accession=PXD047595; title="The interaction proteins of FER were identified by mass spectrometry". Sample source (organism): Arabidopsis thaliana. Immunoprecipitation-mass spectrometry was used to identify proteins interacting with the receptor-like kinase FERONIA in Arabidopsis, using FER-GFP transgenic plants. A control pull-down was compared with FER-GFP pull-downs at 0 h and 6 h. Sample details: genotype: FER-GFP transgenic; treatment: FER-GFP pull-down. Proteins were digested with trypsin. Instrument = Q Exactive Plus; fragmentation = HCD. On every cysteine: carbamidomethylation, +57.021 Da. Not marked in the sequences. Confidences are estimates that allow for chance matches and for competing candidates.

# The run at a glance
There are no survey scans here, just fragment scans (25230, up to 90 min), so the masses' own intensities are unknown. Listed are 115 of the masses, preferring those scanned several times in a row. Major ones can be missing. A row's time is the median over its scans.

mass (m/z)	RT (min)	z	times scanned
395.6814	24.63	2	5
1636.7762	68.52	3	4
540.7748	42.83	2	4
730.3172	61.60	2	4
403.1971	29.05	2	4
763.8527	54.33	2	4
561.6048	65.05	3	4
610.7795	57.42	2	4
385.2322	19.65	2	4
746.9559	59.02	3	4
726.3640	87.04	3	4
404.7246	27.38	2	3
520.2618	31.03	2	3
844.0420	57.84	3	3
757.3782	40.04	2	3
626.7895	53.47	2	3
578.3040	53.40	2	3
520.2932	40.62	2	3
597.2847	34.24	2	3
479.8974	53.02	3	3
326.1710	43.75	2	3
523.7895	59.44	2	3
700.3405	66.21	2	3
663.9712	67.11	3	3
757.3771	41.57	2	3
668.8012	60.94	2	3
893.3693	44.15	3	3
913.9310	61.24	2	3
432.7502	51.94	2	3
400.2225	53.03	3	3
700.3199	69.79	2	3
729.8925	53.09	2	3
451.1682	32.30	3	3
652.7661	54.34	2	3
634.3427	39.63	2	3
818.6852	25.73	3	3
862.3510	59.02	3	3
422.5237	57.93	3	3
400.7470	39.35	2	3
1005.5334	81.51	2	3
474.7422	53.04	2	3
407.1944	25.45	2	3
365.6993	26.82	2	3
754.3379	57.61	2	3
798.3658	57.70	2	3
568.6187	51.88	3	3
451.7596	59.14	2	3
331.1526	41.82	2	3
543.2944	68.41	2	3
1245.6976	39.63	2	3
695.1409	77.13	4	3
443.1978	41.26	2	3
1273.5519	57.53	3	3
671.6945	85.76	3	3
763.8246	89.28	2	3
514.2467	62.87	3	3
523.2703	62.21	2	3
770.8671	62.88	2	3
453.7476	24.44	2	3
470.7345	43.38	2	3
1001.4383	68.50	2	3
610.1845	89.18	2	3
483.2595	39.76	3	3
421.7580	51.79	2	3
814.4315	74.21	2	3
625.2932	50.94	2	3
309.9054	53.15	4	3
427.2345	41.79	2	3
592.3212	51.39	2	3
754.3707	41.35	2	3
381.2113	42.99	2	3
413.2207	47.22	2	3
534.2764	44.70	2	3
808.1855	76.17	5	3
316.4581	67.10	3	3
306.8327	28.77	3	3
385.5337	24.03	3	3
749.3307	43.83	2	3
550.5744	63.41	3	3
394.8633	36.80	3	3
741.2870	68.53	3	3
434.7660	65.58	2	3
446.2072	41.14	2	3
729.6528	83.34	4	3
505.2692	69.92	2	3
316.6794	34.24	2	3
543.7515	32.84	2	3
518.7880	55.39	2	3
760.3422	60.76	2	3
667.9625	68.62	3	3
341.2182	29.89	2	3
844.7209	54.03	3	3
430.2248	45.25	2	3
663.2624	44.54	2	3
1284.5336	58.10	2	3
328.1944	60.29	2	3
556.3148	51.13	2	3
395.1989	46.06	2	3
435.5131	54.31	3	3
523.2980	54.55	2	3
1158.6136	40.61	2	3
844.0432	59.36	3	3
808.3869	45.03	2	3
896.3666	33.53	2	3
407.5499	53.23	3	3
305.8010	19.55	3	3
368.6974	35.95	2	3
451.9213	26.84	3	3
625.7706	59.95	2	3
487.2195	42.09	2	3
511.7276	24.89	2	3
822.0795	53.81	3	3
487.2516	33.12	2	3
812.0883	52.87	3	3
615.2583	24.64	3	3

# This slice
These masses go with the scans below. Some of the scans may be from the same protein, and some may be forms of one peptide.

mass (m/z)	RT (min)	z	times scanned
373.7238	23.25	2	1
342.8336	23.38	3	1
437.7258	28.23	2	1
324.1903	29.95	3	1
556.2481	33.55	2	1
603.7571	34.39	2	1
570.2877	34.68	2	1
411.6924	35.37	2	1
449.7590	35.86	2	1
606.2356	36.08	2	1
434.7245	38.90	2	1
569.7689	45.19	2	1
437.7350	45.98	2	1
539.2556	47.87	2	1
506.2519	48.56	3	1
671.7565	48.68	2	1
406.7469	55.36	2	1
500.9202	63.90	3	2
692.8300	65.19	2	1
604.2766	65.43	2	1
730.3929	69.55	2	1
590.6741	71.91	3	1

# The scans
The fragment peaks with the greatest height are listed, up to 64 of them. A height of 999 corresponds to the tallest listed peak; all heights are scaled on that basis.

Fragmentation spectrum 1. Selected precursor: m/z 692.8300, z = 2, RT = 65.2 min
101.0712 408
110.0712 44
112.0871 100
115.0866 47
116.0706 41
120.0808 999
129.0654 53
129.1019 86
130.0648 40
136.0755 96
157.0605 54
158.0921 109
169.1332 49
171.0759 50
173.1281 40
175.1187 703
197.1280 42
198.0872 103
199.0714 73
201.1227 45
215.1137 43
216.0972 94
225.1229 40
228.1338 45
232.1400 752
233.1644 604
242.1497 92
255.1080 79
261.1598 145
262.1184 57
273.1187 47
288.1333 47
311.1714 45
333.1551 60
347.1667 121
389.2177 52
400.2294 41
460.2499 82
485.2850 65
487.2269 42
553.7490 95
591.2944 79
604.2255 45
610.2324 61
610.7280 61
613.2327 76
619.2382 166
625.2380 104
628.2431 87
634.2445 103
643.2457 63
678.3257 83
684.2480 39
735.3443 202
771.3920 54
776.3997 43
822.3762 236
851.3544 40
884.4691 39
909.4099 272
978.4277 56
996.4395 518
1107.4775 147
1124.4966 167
Fragment matches:
| m/z | ion |
|---|---|
| 101.07 | immonium Q |
| 112.09 | immonium R-NH3 |
| 120.08 | immonium F |
| 158.09 | y1-NH3 |
| 175.12 | y1 |
| 198.09 | int. QS-H2O |
| 215.11 | y2-NH3 |
| 216.10 | int. QS |
| 232.14 | y2 |
| 233.16 | a2 |
| 242.15 | int. LQ |
| 261.16 | b2 |
| 347.17 | y3 |
| 389.22 | b3 |
| 460.25 | y4 |
| 553.75 | y11-H2O^2 |
| 591.29 | y5 |
| 678.33 | y6 |
| 735.34 | y7 |
| 822.38 | y8 |
| 909.41 | y9 |
| 978.43 | y10-H2O |
| 996.44 | y10 |
| 1107.48 | y11-NH3 |
| 1124.50 | y11 |
Top candidate: FLQSSSGSMLDGR (prob. 0.99)

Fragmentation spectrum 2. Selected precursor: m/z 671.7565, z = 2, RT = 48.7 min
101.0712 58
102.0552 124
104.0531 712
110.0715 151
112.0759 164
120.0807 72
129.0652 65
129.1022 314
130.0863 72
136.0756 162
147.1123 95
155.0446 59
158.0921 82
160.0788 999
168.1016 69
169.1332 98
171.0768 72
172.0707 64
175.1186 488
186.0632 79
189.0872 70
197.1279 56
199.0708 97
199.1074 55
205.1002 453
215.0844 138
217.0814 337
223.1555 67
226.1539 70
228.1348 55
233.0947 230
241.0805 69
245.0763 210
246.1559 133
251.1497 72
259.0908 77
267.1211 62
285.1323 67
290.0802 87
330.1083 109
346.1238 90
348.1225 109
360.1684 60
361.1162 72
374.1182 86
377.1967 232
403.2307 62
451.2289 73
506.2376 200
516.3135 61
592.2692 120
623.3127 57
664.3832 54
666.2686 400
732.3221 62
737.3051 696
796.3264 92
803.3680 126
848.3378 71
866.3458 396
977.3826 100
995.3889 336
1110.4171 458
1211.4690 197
Fragment matches:
| m/z | ion |
|---|---|
| 102.06 | immonium E |
| 104.05 | immonium M |
| 158.09 | y1-NH3 |
| 175.12 | y1 |
| 189.09 | int. TD-CO |
| 199.07 | int. TD-H2O |
| 205.10 | a2 |
| 215.08 | b2-H2O |
| 217.08 | int. TD |
| 233.09 | b2 |
| 241.08 | int. EE-H2O |
| 245.08 | int. DE |
| 246.16 | y2 |
| 259.09 | int. EE |
| 290.08 | int. CE |
| 330.11 | b3-H2O |
| 346.12 | int. TDE |
| 348.12 | b3 |
| 360.17 | y3-NH3 |
| 361.12 | int. EAC |
| 374.12 | int. DEE |
| 377.20 | y3 |
| 506.24 | y4 |
| 666.27 | y5 |
| 737.31 | y6 |
| 848.34 | y7-H2O |
| 866.35 | y7 |
| 977.38 | y8-H2O |
| 995.39 | y8 |
| 1110.42 | y9 |
| 1211.47 | y10 |
Top candidate: MTDEEACEMAR (prob. 0.99)

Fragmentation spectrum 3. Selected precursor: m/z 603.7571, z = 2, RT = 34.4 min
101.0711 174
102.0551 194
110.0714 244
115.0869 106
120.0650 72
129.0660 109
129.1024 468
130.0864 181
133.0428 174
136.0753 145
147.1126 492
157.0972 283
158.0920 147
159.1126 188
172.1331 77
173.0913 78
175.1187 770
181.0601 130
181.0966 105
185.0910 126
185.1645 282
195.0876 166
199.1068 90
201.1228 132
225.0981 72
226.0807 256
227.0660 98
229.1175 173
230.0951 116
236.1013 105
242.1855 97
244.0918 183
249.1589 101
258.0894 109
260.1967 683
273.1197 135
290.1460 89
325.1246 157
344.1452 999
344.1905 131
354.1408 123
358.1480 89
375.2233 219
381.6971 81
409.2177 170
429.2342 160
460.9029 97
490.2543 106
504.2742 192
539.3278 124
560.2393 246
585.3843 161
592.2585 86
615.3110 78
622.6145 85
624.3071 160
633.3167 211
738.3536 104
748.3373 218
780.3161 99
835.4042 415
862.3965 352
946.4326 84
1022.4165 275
Fragment matches:
| m/z | ion |
|---|---|
| 102.06 | immonium E |
| 133.04 | immonium C(cam) |
| 157.10 | a2 |
| 158.09 | y1-NH3 |
| 175.12 | y1 |
| 185.09 | b2 |
| 273.12 | y2-NH3 |
| 290.15 | y2 |
| 504.27 | y4 |
| 560.24 | y9^2 |
| 615.31 | y5-H2O |
| 633.32 | y5 |
| 748.34 | y6 |
| 862.40 | y7 |
| 1022.42 | y8 |
Top candidate: SPCNDETLDR (prob. 0.99)

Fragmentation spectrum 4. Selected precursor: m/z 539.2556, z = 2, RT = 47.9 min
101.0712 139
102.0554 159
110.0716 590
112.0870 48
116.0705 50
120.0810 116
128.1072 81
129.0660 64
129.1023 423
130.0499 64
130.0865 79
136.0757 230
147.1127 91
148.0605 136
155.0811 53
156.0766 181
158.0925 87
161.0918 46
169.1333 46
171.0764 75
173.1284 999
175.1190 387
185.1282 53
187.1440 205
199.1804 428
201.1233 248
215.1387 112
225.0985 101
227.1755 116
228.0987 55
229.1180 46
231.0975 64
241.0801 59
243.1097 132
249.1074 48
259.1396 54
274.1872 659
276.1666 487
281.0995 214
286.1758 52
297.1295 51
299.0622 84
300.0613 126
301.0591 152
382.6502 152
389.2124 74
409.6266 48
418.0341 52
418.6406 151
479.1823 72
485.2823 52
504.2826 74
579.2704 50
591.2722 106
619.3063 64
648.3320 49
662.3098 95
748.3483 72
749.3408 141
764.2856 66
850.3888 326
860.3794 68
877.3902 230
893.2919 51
Fragment matches:
| m/z | ion |
|---|---|
| 102.06 | immonium E |
| 112.09 | immonium R-NH3 |
| 158.09 | y1-NH3 |
| 173.13 | a2 |
| 175.12 | y1 |
| 201.12 | b2 |
| 259.14 | y2-NH3 |
| 276.17 | y2 |
| 504.28 | y4 |
| 619.31 | y5 |
| 748.35 | y6 |
| 877.39 | y7 |
Top candidate: TVEEDLDTR (prob. 0.99)

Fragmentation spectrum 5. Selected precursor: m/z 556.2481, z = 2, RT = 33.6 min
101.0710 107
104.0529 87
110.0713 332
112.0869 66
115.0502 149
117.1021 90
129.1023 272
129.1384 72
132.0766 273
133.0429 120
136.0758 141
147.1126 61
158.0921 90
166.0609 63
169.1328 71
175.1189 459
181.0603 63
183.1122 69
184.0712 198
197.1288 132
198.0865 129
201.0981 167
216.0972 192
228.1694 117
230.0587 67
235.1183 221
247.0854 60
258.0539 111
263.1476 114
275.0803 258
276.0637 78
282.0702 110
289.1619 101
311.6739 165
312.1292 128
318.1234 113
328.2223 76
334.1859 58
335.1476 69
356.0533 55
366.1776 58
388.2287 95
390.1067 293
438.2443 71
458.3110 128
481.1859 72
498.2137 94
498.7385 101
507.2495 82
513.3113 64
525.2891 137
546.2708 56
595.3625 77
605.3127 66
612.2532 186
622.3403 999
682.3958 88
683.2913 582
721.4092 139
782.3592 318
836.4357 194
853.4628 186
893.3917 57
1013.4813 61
Fragment matches:
| m/z | ion |
|---|---|
| 101.07 | immonium Q |
| 112.09 | immonium R-NH3 |
| 115.05 | b2 |
| 133.04 | immonium C(cam) |
| 136.08 | immonium Y |
| 158.09 | y1-NH3 |
| 175.12 | y1 |
| 184.07 | b3-H2O |
| 312.13 | b4-H2O |
| 318.12 | y2-NH3 |
| 335.15 | y2 |
| 481.19 | y3-NH3 |
| 498.21 | y3 |
| 612.25 | y4 |
| 683.29 | y5 |
| 782.36 | y6 |
| 893.39 | y7-NH3 |
Top candidate: GGSQVANYCR (prob. 0.90)

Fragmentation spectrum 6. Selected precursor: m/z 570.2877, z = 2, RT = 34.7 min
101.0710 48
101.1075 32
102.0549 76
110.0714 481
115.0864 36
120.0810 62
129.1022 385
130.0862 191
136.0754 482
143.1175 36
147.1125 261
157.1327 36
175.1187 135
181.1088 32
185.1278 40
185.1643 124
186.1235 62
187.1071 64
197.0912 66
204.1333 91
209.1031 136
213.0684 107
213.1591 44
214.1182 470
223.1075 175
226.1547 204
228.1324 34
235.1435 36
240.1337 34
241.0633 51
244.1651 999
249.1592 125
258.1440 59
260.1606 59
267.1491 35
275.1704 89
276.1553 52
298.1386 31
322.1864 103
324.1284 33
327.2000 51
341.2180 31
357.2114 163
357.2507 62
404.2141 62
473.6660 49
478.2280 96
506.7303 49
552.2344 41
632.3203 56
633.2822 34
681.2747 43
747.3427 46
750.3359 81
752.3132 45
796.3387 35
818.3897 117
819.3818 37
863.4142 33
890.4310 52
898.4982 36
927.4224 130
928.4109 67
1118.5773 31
Fragment matches:
| m/z | ion |
|---|---|
| 101.11 | immonium K |
| 102.05 | immonium E |
| 110.07 | immonium H |
| 129.10 | y1-H2O |
| 130.09 | y1-NH3 |
| 147.11 | y1 |
| 157.13 | a2 |
| 185.13 | b2 |
| 186.12 | y2-H2O |
| 187.11 | y2-NH3 |
| 204.13 | y2 |
| 258.14 | y3-NH3 |
| 275.17 | y3 |
| 322.19 | b3 |
| 324.13 | int. HAD |
| 404.21 | y4 |
| 478.23 | y9^2 |
| 632.32 | y6 |
| 747.34 | y7 |
| 818.39 | y8 |
Top candidate: LAHADIDEAGK (prob. 0.99)

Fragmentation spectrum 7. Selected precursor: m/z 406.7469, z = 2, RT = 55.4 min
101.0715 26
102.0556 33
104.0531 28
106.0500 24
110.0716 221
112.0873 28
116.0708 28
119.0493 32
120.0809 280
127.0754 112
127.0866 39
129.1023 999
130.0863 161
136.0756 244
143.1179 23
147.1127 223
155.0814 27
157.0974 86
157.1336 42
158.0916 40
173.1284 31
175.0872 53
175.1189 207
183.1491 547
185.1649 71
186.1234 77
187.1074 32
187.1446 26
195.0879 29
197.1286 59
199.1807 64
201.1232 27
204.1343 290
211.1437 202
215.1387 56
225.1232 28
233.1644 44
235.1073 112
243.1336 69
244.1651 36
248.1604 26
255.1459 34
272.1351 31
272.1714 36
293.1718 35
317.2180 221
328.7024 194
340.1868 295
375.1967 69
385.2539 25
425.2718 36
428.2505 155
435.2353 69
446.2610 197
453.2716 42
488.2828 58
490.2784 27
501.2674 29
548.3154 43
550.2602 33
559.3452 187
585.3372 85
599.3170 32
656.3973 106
Fragment matches:
| m/z | ion |
|---|---|
| 102.06 | immonium E |
| 129.10 | a2 |
| 130.09 | y1-NH3 |
| 147.11 | y1 |
| 157.10 | b2 |
| 183.15 | int. PI-CO |
| 186.12 | y2-H2O |
| 187.11 | y2-NH3 |
| 197.13 | int. VP |
| 204.13 | y2 |
| 211.14 | int. PI |
| 215.14 | int. IE-CO |
| 225.12 | int. IE-H2O |
| 243.13 | int. IE |
| 317.22 | y3 |
| 328.70 | y6^2 |
| 340.19 | int. PIE |
| 428.25 | y4-H2O |
| 446.26 | y4 |
| 453.27 | int. PIEI |
| 559.35 | y5 |
| 656.40 | y6 |
Top candidate: GVPIEIGK (prob. 0.85); alternatively VGPLEGLK (prob. 0.10)
The fragments do not clearly separate these candidates.

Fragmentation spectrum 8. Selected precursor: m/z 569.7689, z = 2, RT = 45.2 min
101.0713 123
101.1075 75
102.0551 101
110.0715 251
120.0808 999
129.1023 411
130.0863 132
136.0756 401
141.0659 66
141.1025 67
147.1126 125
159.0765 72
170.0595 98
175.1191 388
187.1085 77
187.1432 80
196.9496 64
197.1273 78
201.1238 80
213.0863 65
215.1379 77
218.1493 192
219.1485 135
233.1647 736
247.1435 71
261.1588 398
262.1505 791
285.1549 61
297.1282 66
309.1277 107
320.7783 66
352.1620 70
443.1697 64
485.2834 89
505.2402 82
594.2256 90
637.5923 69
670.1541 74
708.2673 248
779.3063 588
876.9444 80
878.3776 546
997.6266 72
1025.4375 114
Fragment matches:
| m/z | ion |
|---|---|
| 120.08 | immonium F |
| 175.12 | y1 |
| 219.15 | int. FV-CO |
| 233.16 | a2 |
| 247.14 | int. FV |
| 261.16 | b2 |
| 262.15 | y2 |
| 285.15 | int. VAN |
| 594.23 | y5 |
| 708.27 | y6 |
| 779.31 | y7 |
| 878.38 | y8 |
| 1025.44 | y9 |
Top candidate: IFVANCGDSR (prob. 0.99)

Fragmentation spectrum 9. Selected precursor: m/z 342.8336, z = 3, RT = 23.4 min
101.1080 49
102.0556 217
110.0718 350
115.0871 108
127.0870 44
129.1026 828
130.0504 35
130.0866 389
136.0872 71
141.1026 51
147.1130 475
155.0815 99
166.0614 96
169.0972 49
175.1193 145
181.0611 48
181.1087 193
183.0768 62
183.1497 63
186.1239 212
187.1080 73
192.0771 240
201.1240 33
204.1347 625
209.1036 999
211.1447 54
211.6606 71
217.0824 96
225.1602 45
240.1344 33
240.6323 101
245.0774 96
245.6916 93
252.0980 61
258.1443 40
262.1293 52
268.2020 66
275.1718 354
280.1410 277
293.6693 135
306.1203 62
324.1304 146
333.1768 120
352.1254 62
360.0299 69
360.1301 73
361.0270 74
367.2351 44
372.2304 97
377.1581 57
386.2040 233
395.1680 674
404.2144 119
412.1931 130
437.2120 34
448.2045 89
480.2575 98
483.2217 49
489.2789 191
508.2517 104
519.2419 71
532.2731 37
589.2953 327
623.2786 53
Compared with scan 6, the neutral mass is about 113.08 Da lighter. Recurring here: that scan's y1, y2, y3 and y4. Moved by the same mass: scan 6's b3 to 209.10 (b2 here), y6 to 519.24 (y5 here).
Fragment matches:
| m/z | ion |
|---|---|
| 101.11 | immonium K |
| 102.06 | immonium E |
| 110.07 | immonium H |
| 129.10 | y1-H2O |
| 130.09 | y1-NH3 |
| 147.11 | y1 |
| 181.11 | a2 |
| 186.12 | y2-H2O |
| 187.11 | y2-NH3 |
| 204.13 | y2 |
| 209.10 | b2 |
| 217.08 | int. DE-CO |
| 245.08 | int. DE |
| 258.14 | y3-NH3 |
| 262.13 | b3-H2O |
| 275.17 | y3 |
| 280.14 | b3 |
| 324.13 | int. HAD |
| 377.16 | b4-H2O |
| 386.20 | y4-H2O |
| 395.17 | b4 |
| 404.21 | y4 |
| 437.21 | int. HADI |
| 480.26 | a5 |
| 508.25 | b5 |
| 519.24 | y5 |
| 623.28 | b6 |
Top candidate: AHADIDEAGK (prob. 0.99)

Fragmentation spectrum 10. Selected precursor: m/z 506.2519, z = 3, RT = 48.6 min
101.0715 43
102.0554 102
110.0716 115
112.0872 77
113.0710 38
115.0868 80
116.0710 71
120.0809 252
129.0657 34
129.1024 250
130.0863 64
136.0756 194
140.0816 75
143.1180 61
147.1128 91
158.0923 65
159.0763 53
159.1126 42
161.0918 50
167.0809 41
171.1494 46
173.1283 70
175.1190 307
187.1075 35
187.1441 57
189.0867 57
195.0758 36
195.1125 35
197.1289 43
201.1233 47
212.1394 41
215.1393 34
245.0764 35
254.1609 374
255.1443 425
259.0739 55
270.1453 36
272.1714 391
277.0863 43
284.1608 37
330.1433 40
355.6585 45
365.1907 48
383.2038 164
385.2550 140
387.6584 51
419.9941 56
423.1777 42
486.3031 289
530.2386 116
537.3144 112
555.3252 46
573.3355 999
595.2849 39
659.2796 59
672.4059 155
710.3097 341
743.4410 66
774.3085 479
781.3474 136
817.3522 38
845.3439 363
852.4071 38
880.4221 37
Fragment matches:
| m/z | ion |
|---|---|
| 102.06 | immonium E |
| 112.09 | immonium R-NH3 |
| 158.09 | y1-NH3 |
| 159.11 | int. VS-CO |
| 161.09 | int. ST-CO |
| 175.12 | y1 |
| 187.11 | int. VS |
| 187.14 | int. TI-CO |
| 189.09 | int. ST |
| 197.13 | int. TI-H2O |
| 215.14 | int. TI |
| 245.08 | int. ED |
| 254.16 | b2 |
| 255.14 | y2-NH3 |
| 259.07 | int. EM[Oxidation]-H2O |
| 272.17 | y2 |
| 277.09 | int. EM[Oxidation] |
| 330.14 | b5^2 |
| 365.19 | b3-H2O |
| 383.20 | b3 |
| 385.26 | y3 |
| 387.66 | b6^2 |
| 423.18 | b7^2 |
| 486.30 | y4 |
| 530.24 | b4 |
| 555.33 | y5-H2O |
| 573.34 | y5 |
| 595.28 | b5-CH4SO |
| 659.28 | b5 |
| 672.41 | y6 |
| 710.31 | b6-CH4SO |
| 743.44 | y7 |
| 774.31 | b6 |
| 781.35 | b7-CH4SO |
| 817.35 | a7 |
| 845.34 | b7 |
Top candidate: RPEM[Oxidation]EDAVSTIPR (prob. 0.99)

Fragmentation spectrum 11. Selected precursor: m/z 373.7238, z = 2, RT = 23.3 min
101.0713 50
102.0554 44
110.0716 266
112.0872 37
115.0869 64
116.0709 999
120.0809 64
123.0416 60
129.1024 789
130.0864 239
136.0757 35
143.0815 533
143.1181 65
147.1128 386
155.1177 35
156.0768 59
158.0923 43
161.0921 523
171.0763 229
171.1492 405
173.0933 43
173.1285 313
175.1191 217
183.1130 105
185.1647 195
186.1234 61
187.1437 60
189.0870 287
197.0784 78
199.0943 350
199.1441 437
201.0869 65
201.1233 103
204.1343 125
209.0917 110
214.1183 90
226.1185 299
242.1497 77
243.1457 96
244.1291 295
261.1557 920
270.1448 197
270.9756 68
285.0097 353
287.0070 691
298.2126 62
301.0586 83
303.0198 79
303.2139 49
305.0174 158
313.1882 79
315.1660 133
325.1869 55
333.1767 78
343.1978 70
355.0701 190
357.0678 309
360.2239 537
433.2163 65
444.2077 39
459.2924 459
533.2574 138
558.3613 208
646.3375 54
Fragment matches:
| m/z | ion |
|---|---|
| 129.10 | y1-H2O |
| 130.09 | y1-NH3 |
| 147.11 | y1 |
| 161.09 | a2 |
| 171.08 | b2-H2O |
| 189.09 | b2 |
| 243.15 | y2-H2O |
| 244.13 | y2-NH3 |
| 261.16 | y2 |
| 270.14 | b3-H2O |
| 298.21 | int. VVV |
| 313.19 | int. VVN |
| 343.20 | y3-NH3 |
| 360.22 | y3 |
| 459.29 | y4 |
| 558.36 | y5 |
Top candidate: STVVVNK (prob. 0.99)

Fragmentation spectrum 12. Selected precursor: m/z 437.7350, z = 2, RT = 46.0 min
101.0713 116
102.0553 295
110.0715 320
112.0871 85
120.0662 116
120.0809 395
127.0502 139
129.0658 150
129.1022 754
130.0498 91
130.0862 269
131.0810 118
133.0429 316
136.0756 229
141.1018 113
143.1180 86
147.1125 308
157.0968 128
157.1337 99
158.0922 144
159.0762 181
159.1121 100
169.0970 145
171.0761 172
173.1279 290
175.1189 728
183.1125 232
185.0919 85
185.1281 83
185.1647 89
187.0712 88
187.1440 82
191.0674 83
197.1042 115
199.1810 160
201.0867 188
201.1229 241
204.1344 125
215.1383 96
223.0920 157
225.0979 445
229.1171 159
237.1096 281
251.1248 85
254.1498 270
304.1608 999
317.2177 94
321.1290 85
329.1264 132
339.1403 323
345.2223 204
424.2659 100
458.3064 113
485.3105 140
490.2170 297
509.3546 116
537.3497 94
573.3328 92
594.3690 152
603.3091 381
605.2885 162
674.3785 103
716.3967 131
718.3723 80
Fragment matches:
| m/z | ion |
|---|---|
| 102.06 | immonium E |
| 112.09 | immonium R-NH3 |
| 131.08 | a2 |
| 158.09 | y1-NH3 |
| 159.08 | b2 |
| 175.12 | y1 |
| 254.15 | b3-H2O |
| 304.16 | y2 |
| 603.31 | y5 |
| 716.40 | y6 |
Top candidate: ASLLADER (prob. 0.98)

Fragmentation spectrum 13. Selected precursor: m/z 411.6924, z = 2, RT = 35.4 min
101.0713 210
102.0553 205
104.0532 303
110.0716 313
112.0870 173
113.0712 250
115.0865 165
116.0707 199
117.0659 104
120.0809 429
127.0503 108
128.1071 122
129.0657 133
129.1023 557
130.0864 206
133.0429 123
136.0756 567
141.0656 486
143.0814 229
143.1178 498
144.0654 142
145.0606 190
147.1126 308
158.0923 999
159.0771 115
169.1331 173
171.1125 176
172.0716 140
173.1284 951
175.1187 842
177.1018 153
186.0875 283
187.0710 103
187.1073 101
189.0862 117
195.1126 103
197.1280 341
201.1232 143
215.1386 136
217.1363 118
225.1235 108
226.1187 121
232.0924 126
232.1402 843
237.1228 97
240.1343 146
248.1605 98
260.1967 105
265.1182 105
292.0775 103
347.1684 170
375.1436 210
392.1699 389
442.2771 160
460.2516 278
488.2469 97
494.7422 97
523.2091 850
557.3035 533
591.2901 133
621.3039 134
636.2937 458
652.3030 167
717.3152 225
Compared with scan 1, the neutral mass is about 562.28 Da lighter. Recurring here: scan 1's y1, y2, y3, y4 and y5.
Fragment matches:
| m/z | ion |
|---|---|
| 104.05 | immonium M |
| 112.09 | immonium R-NH3 |
| 117.07 | a2 |
| 127.05 | b2-H2O |
| 145.06 | b2 |
| 158.09 | y1-NH3 |
| 175.12 | y1 |
| 232.09 | b3 |
| 232.14 | y2 |
| 347.17 | y3 |
| 460.25 | y4 |
| 591.29 | y5 |
Top candidate: SGSMLDGR (prob. 0.99)

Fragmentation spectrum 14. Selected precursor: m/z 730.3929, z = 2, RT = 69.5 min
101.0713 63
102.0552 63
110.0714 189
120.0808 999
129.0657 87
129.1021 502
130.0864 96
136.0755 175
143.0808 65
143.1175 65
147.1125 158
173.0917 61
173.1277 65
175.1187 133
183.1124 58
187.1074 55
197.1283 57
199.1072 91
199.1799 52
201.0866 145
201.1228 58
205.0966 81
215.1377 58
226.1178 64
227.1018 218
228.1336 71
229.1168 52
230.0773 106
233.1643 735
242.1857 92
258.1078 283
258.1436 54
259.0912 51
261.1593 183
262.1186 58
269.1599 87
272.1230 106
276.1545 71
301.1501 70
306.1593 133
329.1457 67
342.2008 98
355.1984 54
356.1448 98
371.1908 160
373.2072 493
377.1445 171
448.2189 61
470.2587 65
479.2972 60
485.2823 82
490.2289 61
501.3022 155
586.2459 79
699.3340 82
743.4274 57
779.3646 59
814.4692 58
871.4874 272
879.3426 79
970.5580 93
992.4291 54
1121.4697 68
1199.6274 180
Fragment matches:
| m/z | ion |
|---|---|
| 101.07 | int. GA-CO |
| 102.06 | immonium E |
| 120.08 | immonium F |
| 129.07 | int. GA |
| 129.10 | y1-H2O |
| 130.09 | y1-NH3 |
| 147.11 | y1 |
| 173.09 | int. AE-CO |
| 199.11 | int. PE-CO |
| 201.09 | int. AE |
| 205.10 | int. FG |
| 227.10 | int. PE |
| 228.13 | int. VGA |
| 230.08 | int. GGD |
| 233.16 | a2 |
| 242.19 | int. LK |
| 258.11 | int. GAE |
| 258.14 | y2-H2O |
| 261.16 | b2 |
| 262.12 | int. FGG |
| 272.12 | int. GDV |
| 276.15 | y2 |
| 329.15 | int. GGDV |
| 355.20 | y3-H2O |
| 371.19 | int. GAEL |
| 373.21 | y3 |
| 377.14 | int. FGGD |
| 490.23 | b5 |
| 501.30 | y4 |
| 743.43 | y6 |
| 814.47 | y7 |
| 871.49 | y8 |
| 970.56 | y9 |
| 1199.63 | y12 |
Top candidate: LFGGDVGAELKPEK (prob. 0.99)

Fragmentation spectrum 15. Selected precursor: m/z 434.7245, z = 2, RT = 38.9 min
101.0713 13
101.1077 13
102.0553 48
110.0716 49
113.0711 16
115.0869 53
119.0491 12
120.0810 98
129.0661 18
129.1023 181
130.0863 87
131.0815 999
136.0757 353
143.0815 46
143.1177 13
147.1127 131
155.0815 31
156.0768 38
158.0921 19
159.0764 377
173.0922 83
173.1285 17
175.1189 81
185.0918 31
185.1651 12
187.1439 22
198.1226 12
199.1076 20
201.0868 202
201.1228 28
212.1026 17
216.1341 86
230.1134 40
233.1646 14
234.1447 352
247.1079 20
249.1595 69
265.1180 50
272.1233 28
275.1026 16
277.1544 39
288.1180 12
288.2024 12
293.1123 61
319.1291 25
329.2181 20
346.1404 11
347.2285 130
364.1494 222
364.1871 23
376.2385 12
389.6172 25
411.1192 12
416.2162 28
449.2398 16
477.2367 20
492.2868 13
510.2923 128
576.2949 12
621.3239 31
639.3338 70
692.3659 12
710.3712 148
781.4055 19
Fragment matches:
| m/z | ion |
|---|---|
| 101.11 | immonium K |
| 102.06 | immonium E |
| 115.09 | int. AA-CO |
| 129.10 | y1-H2O |
| 130.09 | y1-NH3 |
| 131.08 | a2 |
| 136.08 | immonium Y |
| 143.08 | int. AA |
| 147.11 | y1 |
| 159.08 | b2 |
| 173.09 | int. AE-CO |
| 173.13 | int. LS-CO |
| 201.09 | int. AE |
| 201.12 | int. LS |
| 212.10 | b3-H2O |
| 216.13 | y2-H2O |
| 230.11 | b3 |
| 234.14 | y2 |
| 249.16 | int. YL-CO |
| 265.12 | int. EY-CO |
| 272.12 | int. AAE |
| 275.10 | int. EY-H2O |
| 277.15 | int. YL |
| 293.11 | int. EY |
| 329.22 | y3-H2O |
| 346.14 | int. AEY-H2O |
| 347.23 | y3 |
| 364.15 | int. AEY |
| 364.19 | int. YLS |
| 477.24 | int. AEYL |
| 510.29 | y4 |
| 621.32 | y5-H2O |
| 639.33 | y5 |
| 692.37 | y6-H2O |
| 710.37 | y6 |
| 781.41 | y7 |
Top candidate: SAAEYLSK (prob. 0.99)

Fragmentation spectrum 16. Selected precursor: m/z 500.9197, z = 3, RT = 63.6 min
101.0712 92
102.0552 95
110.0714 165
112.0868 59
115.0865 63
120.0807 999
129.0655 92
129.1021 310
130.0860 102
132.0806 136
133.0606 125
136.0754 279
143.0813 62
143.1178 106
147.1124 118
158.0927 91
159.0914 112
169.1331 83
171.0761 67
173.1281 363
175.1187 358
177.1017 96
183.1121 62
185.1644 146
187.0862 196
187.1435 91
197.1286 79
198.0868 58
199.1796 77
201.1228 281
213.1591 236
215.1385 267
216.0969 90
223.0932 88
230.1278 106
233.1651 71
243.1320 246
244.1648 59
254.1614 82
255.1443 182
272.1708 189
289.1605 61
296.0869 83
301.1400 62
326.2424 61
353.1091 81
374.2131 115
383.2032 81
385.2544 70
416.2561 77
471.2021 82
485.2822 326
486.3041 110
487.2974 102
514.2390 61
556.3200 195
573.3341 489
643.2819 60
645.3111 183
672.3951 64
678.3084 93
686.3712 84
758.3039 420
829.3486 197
Relative to scan 10, the neutral mass is about 16.00 Da lighter. Shared peaks include scan 10's b2, b3, y1, y2, y3, y4, y5 and y6. Moved by the same mass: scan 10's b4 to 514.24, b5 to 643.28, b6 to 758.30, b7 to 829.35.
Fragment matches:
| m/z | ion |
|---|---|
| 102.06 | immonium E |
| 112.09 | immonium R-NH3 |
| 158.09 | y1-NH3 |
| 175.12 | y1 |
| 254.16 | b2 |
| 255.14 | y2-NH3 |
| 272.17 | y2 |
| 383.20 | b3 |
| 385.25 | y3 |
| 486.30 | y4 |
| 514.24 | b4 |
| 573.33 | y5 |
| 643.28 | b5 |
| 672.40 | y6 |
| 758.30 | b6 |
| 829.35 | b7 |
Top candidate: RPEMEDAVSTIPR (prob. 0.99)

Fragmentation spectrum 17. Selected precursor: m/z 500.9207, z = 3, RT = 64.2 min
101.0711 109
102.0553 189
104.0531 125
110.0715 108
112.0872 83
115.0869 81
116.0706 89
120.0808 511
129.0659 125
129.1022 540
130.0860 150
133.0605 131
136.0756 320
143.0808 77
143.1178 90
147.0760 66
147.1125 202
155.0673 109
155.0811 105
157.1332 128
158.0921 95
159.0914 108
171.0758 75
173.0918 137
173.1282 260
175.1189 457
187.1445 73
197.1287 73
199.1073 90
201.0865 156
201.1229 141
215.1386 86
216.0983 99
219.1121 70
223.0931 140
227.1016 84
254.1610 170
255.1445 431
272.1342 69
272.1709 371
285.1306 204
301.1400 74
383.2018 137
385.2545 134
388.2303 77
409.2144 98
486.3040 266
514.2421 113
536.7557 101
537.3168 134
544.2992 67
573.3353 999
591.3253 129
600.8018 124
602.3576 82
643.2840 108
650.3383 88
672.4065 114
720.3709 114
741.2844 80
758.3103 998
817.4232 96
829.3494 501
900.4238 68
Same precursor as scan 16. Recurring here: that scan's b6, b7, y1, y2, y3, y4, y5 and y6.
Fragment matches:
| m/z | ion |
|---|---|
| 102.06 | immonium E |
| 104.05 | immonium M |
| 112.09 | immonium R-NH3 |
| 158.09 | y1-NH3 |
| 175.12 | y1 |
| 187.14 | int. TI-CO |
| 197.13 | int. TI-H2O |
| 199.11 | int. PE-CO |
| 215.14 | int. TI |
| 227.10 | int. PE |
| 254.16 | b2 |
| 255.14 | y2-NH3 |
| 272.17 | y2 |
| 383.20 | b3 |
| 385.25 | y3 |
| 486.30 | y4 |
| 514.24 | b4 |
| 573.34 | y5 |
| 643.28 | b5 |
| 672.41 | y6 |
| 741.28 | b6-NH3 |
| 758.31 | b6 |
| 829.35 | b7 |
Top candidate: RPEMEDAVSTIPR (prob. 0.99)

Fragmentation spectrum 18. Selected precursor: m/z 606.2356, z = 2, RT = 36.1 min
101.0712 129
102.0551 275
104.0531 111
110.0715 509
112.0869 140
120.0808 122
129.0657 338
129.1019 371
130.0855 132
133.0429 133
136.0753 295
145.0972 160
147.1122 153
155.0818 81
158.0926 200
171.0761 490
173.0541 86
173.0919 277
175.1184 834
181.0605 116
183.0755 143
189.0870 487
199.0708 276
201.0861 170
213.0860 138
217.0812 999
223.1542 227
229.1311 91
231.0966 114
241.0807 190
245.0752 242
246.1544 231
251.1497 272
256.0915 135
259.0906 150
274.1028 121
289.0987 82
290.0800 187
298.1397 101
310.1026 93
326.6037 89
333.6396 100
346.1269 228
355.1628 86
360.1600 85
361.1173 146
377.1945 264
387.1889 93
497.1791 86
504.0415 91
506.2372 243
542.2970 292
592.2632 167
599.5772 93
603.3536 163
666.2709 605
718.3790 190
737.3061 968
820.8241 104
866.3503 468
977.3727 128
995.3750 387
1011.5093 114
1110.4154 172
Relative to scan 2, this peptide measures about 131.04 Da lighter. The peaks in common include that scan's y2, y3, y4, y5, y6, y7, y8 and y9. Shifted by that mass: scan 2's b3 to 217.08 (b2 here).
Fragment matches:
| m/z | ion |
|---|---|
| 102.06 | immonium E |
| 104.05 | immonium M |
| 112.09 | immonium R-NH3 |
| 133.04 | immonium C(cam) |
| 158.09 | y1-NH3 |
| 173.09 | int. EA-CO |
| 175.12 | y1 |
| 183.08 | int. EA-H2O |
| 189.09 | a2 |
| 199.07 | b2-H2O |
| 201.09 | int. EA |
| 217.08 | b2 |
| 229.13 | y2-NH3 |
| 231.10 | int. EE-CO |
| 241.08 | int. EE-H2O |
| 245.08 | int. DE |
| 246.15 | y2 |
| 259.09 | int. EE |
| 290.08 | int. CE |
| 333.64 | y5^2 |
| 346.13 | b3 |
| 361.12 | int. EAC |
| 377.19 | y3 |
| 506.24 | y4 |
| 666.27 | y5 |
| 737.31 | y6 |
| 866.35 | y7 |
| 977.37 | y8-H2O |
| 995.38 | y8 |
| 1110.42 | y9 |
Top candidate: TDEEACEMAR (prob. 0.99)

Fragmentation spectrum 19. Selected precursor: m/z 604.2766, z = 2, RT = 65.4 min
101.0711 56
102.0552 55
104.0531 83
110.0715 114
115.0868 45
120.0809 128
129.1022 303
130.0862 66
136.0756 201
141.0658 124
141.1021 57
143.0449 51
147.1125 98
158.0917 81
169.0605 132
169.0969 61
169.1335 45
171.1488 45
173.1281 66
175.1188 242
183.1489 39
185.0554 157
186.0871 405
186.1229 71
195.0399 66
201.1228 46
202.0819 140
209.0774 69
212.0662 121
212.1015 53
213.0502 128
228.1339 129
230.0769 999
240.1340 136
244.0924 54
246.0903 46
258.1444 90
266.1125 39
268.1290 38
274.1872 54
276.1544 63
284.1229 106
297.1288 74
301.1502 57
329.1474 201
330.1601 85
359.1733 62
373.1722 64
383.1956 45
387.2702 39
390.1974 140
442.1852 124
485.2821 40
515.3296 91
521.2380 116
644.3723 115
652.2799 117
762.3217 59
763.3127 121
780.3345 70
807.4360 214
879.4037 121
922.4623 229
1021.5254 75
Fragment matches:
| m/z | ion |
|---|---|
| 101.07 | immonium Q |
| 102.06 | immonium E |
| 104.05 | immonium M |
| 129.10 | y1-H2O |
| 130.09 | y1-NH3 |
| 147.11 | y1 |
| 202.08 | a2 |
| 212.07 | b2-H2O |
| 213.05 | b2-NH3 |
| 230.08 | b2 |
| 258.14 | y2-H2O |
| 276.15 | y2 |
| 301.15 | a3 |
| 329.15 | b3 |
| 359.17 | int. VQM |
| 373.17 | y3-NH3 |
| 390.20 | y3 |
| 521.24 | y4 |
| 652.28 | y5 |
| 762.32 | y6-H2O |
| 763.31 | y6-NH3 |
| 780.33 | y6 |
| 879.40 | y7 |
Top candidate: DNVVQMMNEK (prob. 0.99)
Likely interfering peptide: ANVDYEQIVR/2 at m/z 603.81, with y1 175.12, b2 186.09, y2 274.19, y3 387.27, y4 515.33, y5 644.37, y6 807.44, y7 922.46, y8 1021.53

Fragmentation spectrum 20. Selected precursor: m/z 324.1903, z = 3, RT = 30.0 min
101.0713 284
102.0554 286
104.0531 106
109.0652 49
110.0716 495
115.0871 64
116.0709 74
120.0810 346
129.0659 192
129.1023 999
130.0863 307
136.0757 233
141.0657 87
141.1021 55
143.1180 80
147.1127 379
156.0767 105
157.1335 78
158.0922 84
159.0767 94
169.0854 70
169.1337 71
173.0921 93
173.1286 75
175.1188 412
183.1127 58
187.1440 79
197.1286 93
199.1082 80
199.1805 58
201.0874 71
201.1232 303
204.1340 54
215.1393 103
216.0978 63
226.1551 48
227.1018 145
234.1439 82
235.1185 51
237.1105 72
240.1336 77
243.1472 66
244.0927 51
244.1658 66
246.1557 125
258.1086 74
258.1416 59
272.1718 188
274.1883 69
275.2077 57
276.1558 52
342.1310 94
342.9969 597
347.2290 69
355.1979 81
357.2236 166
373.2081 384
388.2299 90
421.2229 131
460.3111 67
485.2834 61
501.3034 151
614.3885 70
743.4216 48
Against scan 14, this peptide measures about 489.22 Da lighter. The peaks in common include scan 14's y1, y2, y3 and y4.
Fragment matches:
| m/z | ion |
|---|---|
| 102.06 | immonium E |
| 129.10 | a2 |
| 130.09 | y1-NH3 |
| 147.11 | y1 |
| 258.11 | int. GAE |
| 258.14 | y2-H2O |
| 276.16 | y2 |
| 355.20 | y3-H2O |
| 373.21 | y3 |
| 501.30 | y4 |
| 614.39 | y5 |
Top candidate: VGAELKPEK (prob. 0.99)

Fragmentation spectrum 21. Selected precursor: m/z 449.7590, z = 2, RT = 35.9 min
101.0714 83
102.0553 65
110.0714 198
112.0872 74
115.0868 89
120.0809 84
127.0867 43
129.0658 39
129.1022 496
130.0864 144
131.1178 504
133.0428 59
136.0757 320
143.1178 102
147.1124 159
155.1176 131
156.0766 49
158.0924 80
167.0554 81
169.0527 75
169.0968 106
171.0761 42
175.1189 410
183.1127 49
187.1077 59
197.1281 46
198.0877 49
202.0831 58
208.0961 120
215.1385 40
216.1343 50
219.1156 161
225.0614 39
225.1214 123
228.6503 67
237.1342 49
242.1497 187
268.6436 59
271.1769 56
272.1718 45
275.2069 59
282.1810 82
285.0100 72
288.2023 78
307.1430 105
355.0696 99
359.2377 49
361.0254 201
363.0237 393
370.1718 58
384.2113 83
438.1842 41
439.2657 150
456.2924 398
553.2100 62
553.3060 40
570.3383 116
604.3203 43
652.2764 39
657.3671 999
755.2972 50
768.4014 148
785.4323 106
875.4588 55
Fragment matches:
| m/z | ion |
|---|---|
| 101.07 | immonium Q |
| 112.09 | immonium R-NH3 |
| 158.09 | y1-NH3 |
| 175.12 | y1 |
| 225.12 | b2-NH3 |
| 228.65 | y4^2 |
| 242.15 | b2 |
| 271.18 | y2-NH3 |
| 282.18 | int. PAL |
| 288.20 | y2 |
| 359.24 | y3 |
| 370.17 | int. SNPA |
| 384.21 | y7-H2O^2 |
| 439.27 | y4-NH3 |
| 456.29 | y4 |
| 553.31 | y5-NH3 |
| 570.34 | y5 |
| 657.37 | y6 |
| 768.40 | y7-NH3 |
| 785.43 | y7 |
Top candidate: LQSNPALR (prob. 0.99)

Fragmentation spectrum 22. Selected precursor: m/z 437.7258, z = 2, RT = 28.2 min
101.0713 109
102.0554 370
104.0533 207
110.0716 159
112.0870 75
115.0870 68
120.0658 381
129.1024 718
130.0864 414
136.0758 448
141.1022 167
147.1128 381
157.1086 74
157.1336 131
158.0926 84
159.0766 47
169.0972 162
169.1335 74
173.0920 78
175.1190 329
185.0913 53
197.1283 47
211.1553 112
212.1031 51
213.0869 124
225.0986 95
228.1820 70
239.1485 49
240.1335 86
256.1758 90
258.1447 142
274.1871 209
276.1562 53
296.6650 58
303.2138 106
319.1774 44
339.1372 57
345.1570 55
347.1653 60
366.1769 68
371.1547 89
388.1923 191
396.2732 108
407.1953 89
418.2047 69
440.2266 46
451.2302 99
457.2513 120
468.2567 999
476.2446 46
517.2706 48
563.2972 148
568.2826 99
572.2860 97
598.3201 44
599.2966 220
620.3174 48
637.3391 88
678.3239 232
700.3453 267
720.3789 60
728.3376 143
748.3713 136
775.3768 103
Fragment matches:
| m/z | ion |
|---|---|
| 102.06 | immonium E |
| 104.05 | immonium M |
| 112.09 | immonium R-NH3 |
| 129.10 | y1-H2O |
| 130.09 | y1-NH3 |
| 147.11 | y1 |
| 228.18 | a2 |
| 239.15 | b2-NH3 |
| 256.18 | b2 |
| 258.14 | y2-H2O |
| 276.16 | y2 |
| 407.20 | y3 |
| 451.23 | b4-NH3 |
| 468.26 | b4 |
| 599.30 | b5 |
| 700.35 | a6 |
| 728.34 | b6 |
Top candidate: RVPDMEK (prob. 0.90)

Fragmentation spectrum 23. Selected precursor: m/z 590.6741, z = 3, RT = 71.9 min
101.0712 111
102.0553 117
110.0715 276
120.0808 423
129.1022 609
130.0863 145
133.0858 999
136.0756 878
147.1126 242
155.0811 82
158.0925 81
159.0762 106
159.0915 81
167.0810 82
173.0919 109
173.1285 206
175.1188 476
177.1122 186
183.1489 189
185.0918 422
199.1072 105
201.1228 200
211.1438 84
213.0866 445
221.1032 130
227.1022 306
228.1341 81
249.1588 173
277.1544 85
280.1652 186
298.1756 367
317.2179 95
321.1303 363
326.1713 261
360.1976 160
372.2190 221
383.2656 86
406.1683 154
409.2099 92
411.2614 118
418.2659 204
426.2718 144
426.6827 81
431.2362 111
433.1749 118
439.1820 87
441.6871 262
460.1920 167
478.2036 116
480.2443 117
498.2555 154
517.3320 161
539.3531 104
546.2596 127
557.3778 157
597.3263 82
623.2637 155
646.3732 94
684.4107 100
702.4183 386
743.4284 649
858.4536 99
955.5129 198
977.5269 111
Fragment matches:
| m/z | ion |
|---|---|
| 102.06 | immonium E |
| 129.10 | y1-H2O |
| 130.09 | y1-NH3 |
| 136.08 | immonium Y |
| 147.11 | y1 |
| 201.12 | y4-NH3^2 |
| 249.16 | a2 |
| 277.15 | b2 |
| 280.17 | int. PSI-H2O |
| 298.18 | int. PSI |
| 317.22 | y3 |
| 326.17 | int. IPD |
| 372.22 | y7^2 |
| 411.26 | int. PSII |
| 418.27 | y4 |
| 426.27 | int. LKPS |
| 439.18 | int. PDPE |
| 498.26 | int. PEVTA |
| 517.33 | y5 |
| 597.33 | int. PEVTAV |
| 646.37 | y6 |
| 684.41 | b6-H2O |
| 702.42 | b6 |
| 743.43 | y7 |
| 858.45 | y8 |
| 955.51 | y9 |
Top candidate: YLKPSIIPDPEVTAVK (prob. 0.99)

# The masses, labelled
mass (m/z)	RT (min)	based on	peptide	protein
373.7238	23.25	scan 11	STVVVNK	AGP31
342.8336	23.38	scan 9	AHADIDEAGK	petC
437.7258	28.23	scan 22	RVPDMEK	petC
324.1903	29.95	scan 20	VGAELKPEK	AGP31
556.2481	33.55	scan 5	GGSQVANYCR	ABI1 (or a close relative)
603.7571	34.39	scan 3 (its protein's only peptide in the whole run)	SPCNDETLDR	MDC12.19 (rests on one peptide)
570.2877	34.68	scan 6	LAHADIDEAGK	petC
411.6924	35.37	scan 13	SGSMLDGR	ABI1
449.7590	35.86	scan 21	LQSNPALR	DXS
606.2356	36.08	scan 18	TDEEACEMAR	ABI1
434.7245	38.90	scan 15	SAAEYLSK	ABI1 (or a close relative)
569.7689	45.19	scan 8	IFVANCGDSR	ABI1 (or a close relative)
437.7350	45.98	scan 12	ASLLADER	ABI1
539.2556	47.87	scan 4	TVEEDLDTR	F13G24.260
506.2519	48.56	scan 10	RPEM[Oxidation]EDAVSTIPR	ABI1
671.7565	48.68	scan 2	MTDEEACEMAR	ABI1
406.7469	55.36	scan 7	GVPIEIGK	DXS
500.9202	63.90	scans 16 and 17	RPEMEDAVSTIPR	ABI1
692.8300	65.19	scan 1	FLQSSSGSMLDGR	ABI1
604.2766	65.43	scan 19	DNVVQMMNEK	F13G24.260
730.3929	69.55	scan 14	LFGGDVGAELKPEK	AGP31
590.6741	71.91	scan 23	YLKPSIIPDPEVTAVK	ABI1

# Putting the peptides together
- Scans 1, 2, 5, 8, 10, 12, 13, 15, 16, 17, 18 and 23: 10 peptides of Protein phosphatase 2C 56 (ABI1, P49597). These scans cover residues 138-163, 180-189, 254-263, 319-334, 353-363, 379-386 and 397-404 of its 434 residues. 3 of the peptides could also come from a close relative.
- Scans 4 and 19: 2 peptides of Furry (F13G24.260, Q9SD78). These scans cover residues 92-101 and 117-125 of its 131 residues.
- Scans 6, 9 and 22: 3 peptides of Cytochrome b6-f complex iron-sulfur subunit, chloroplastic (petC, Q9ZR03). These scans cover residues 58-64 and 199-209 of its 229 residues.
- Scans 7 and 21: 2 peptides of 1-deoxy-D-xylulose-5-phosphate synthase, chloroplastic (DXS, Q38854). These scans cover residues 274-281 and 572-579 of its 717 residues.
- Scans 11, 14 and 20: 3 peptides of Non-classical arabinogalactan protein 31 (AGP31, Q9FZA2). These scans cover residues 316-329 and 334-340 of its 359 residues.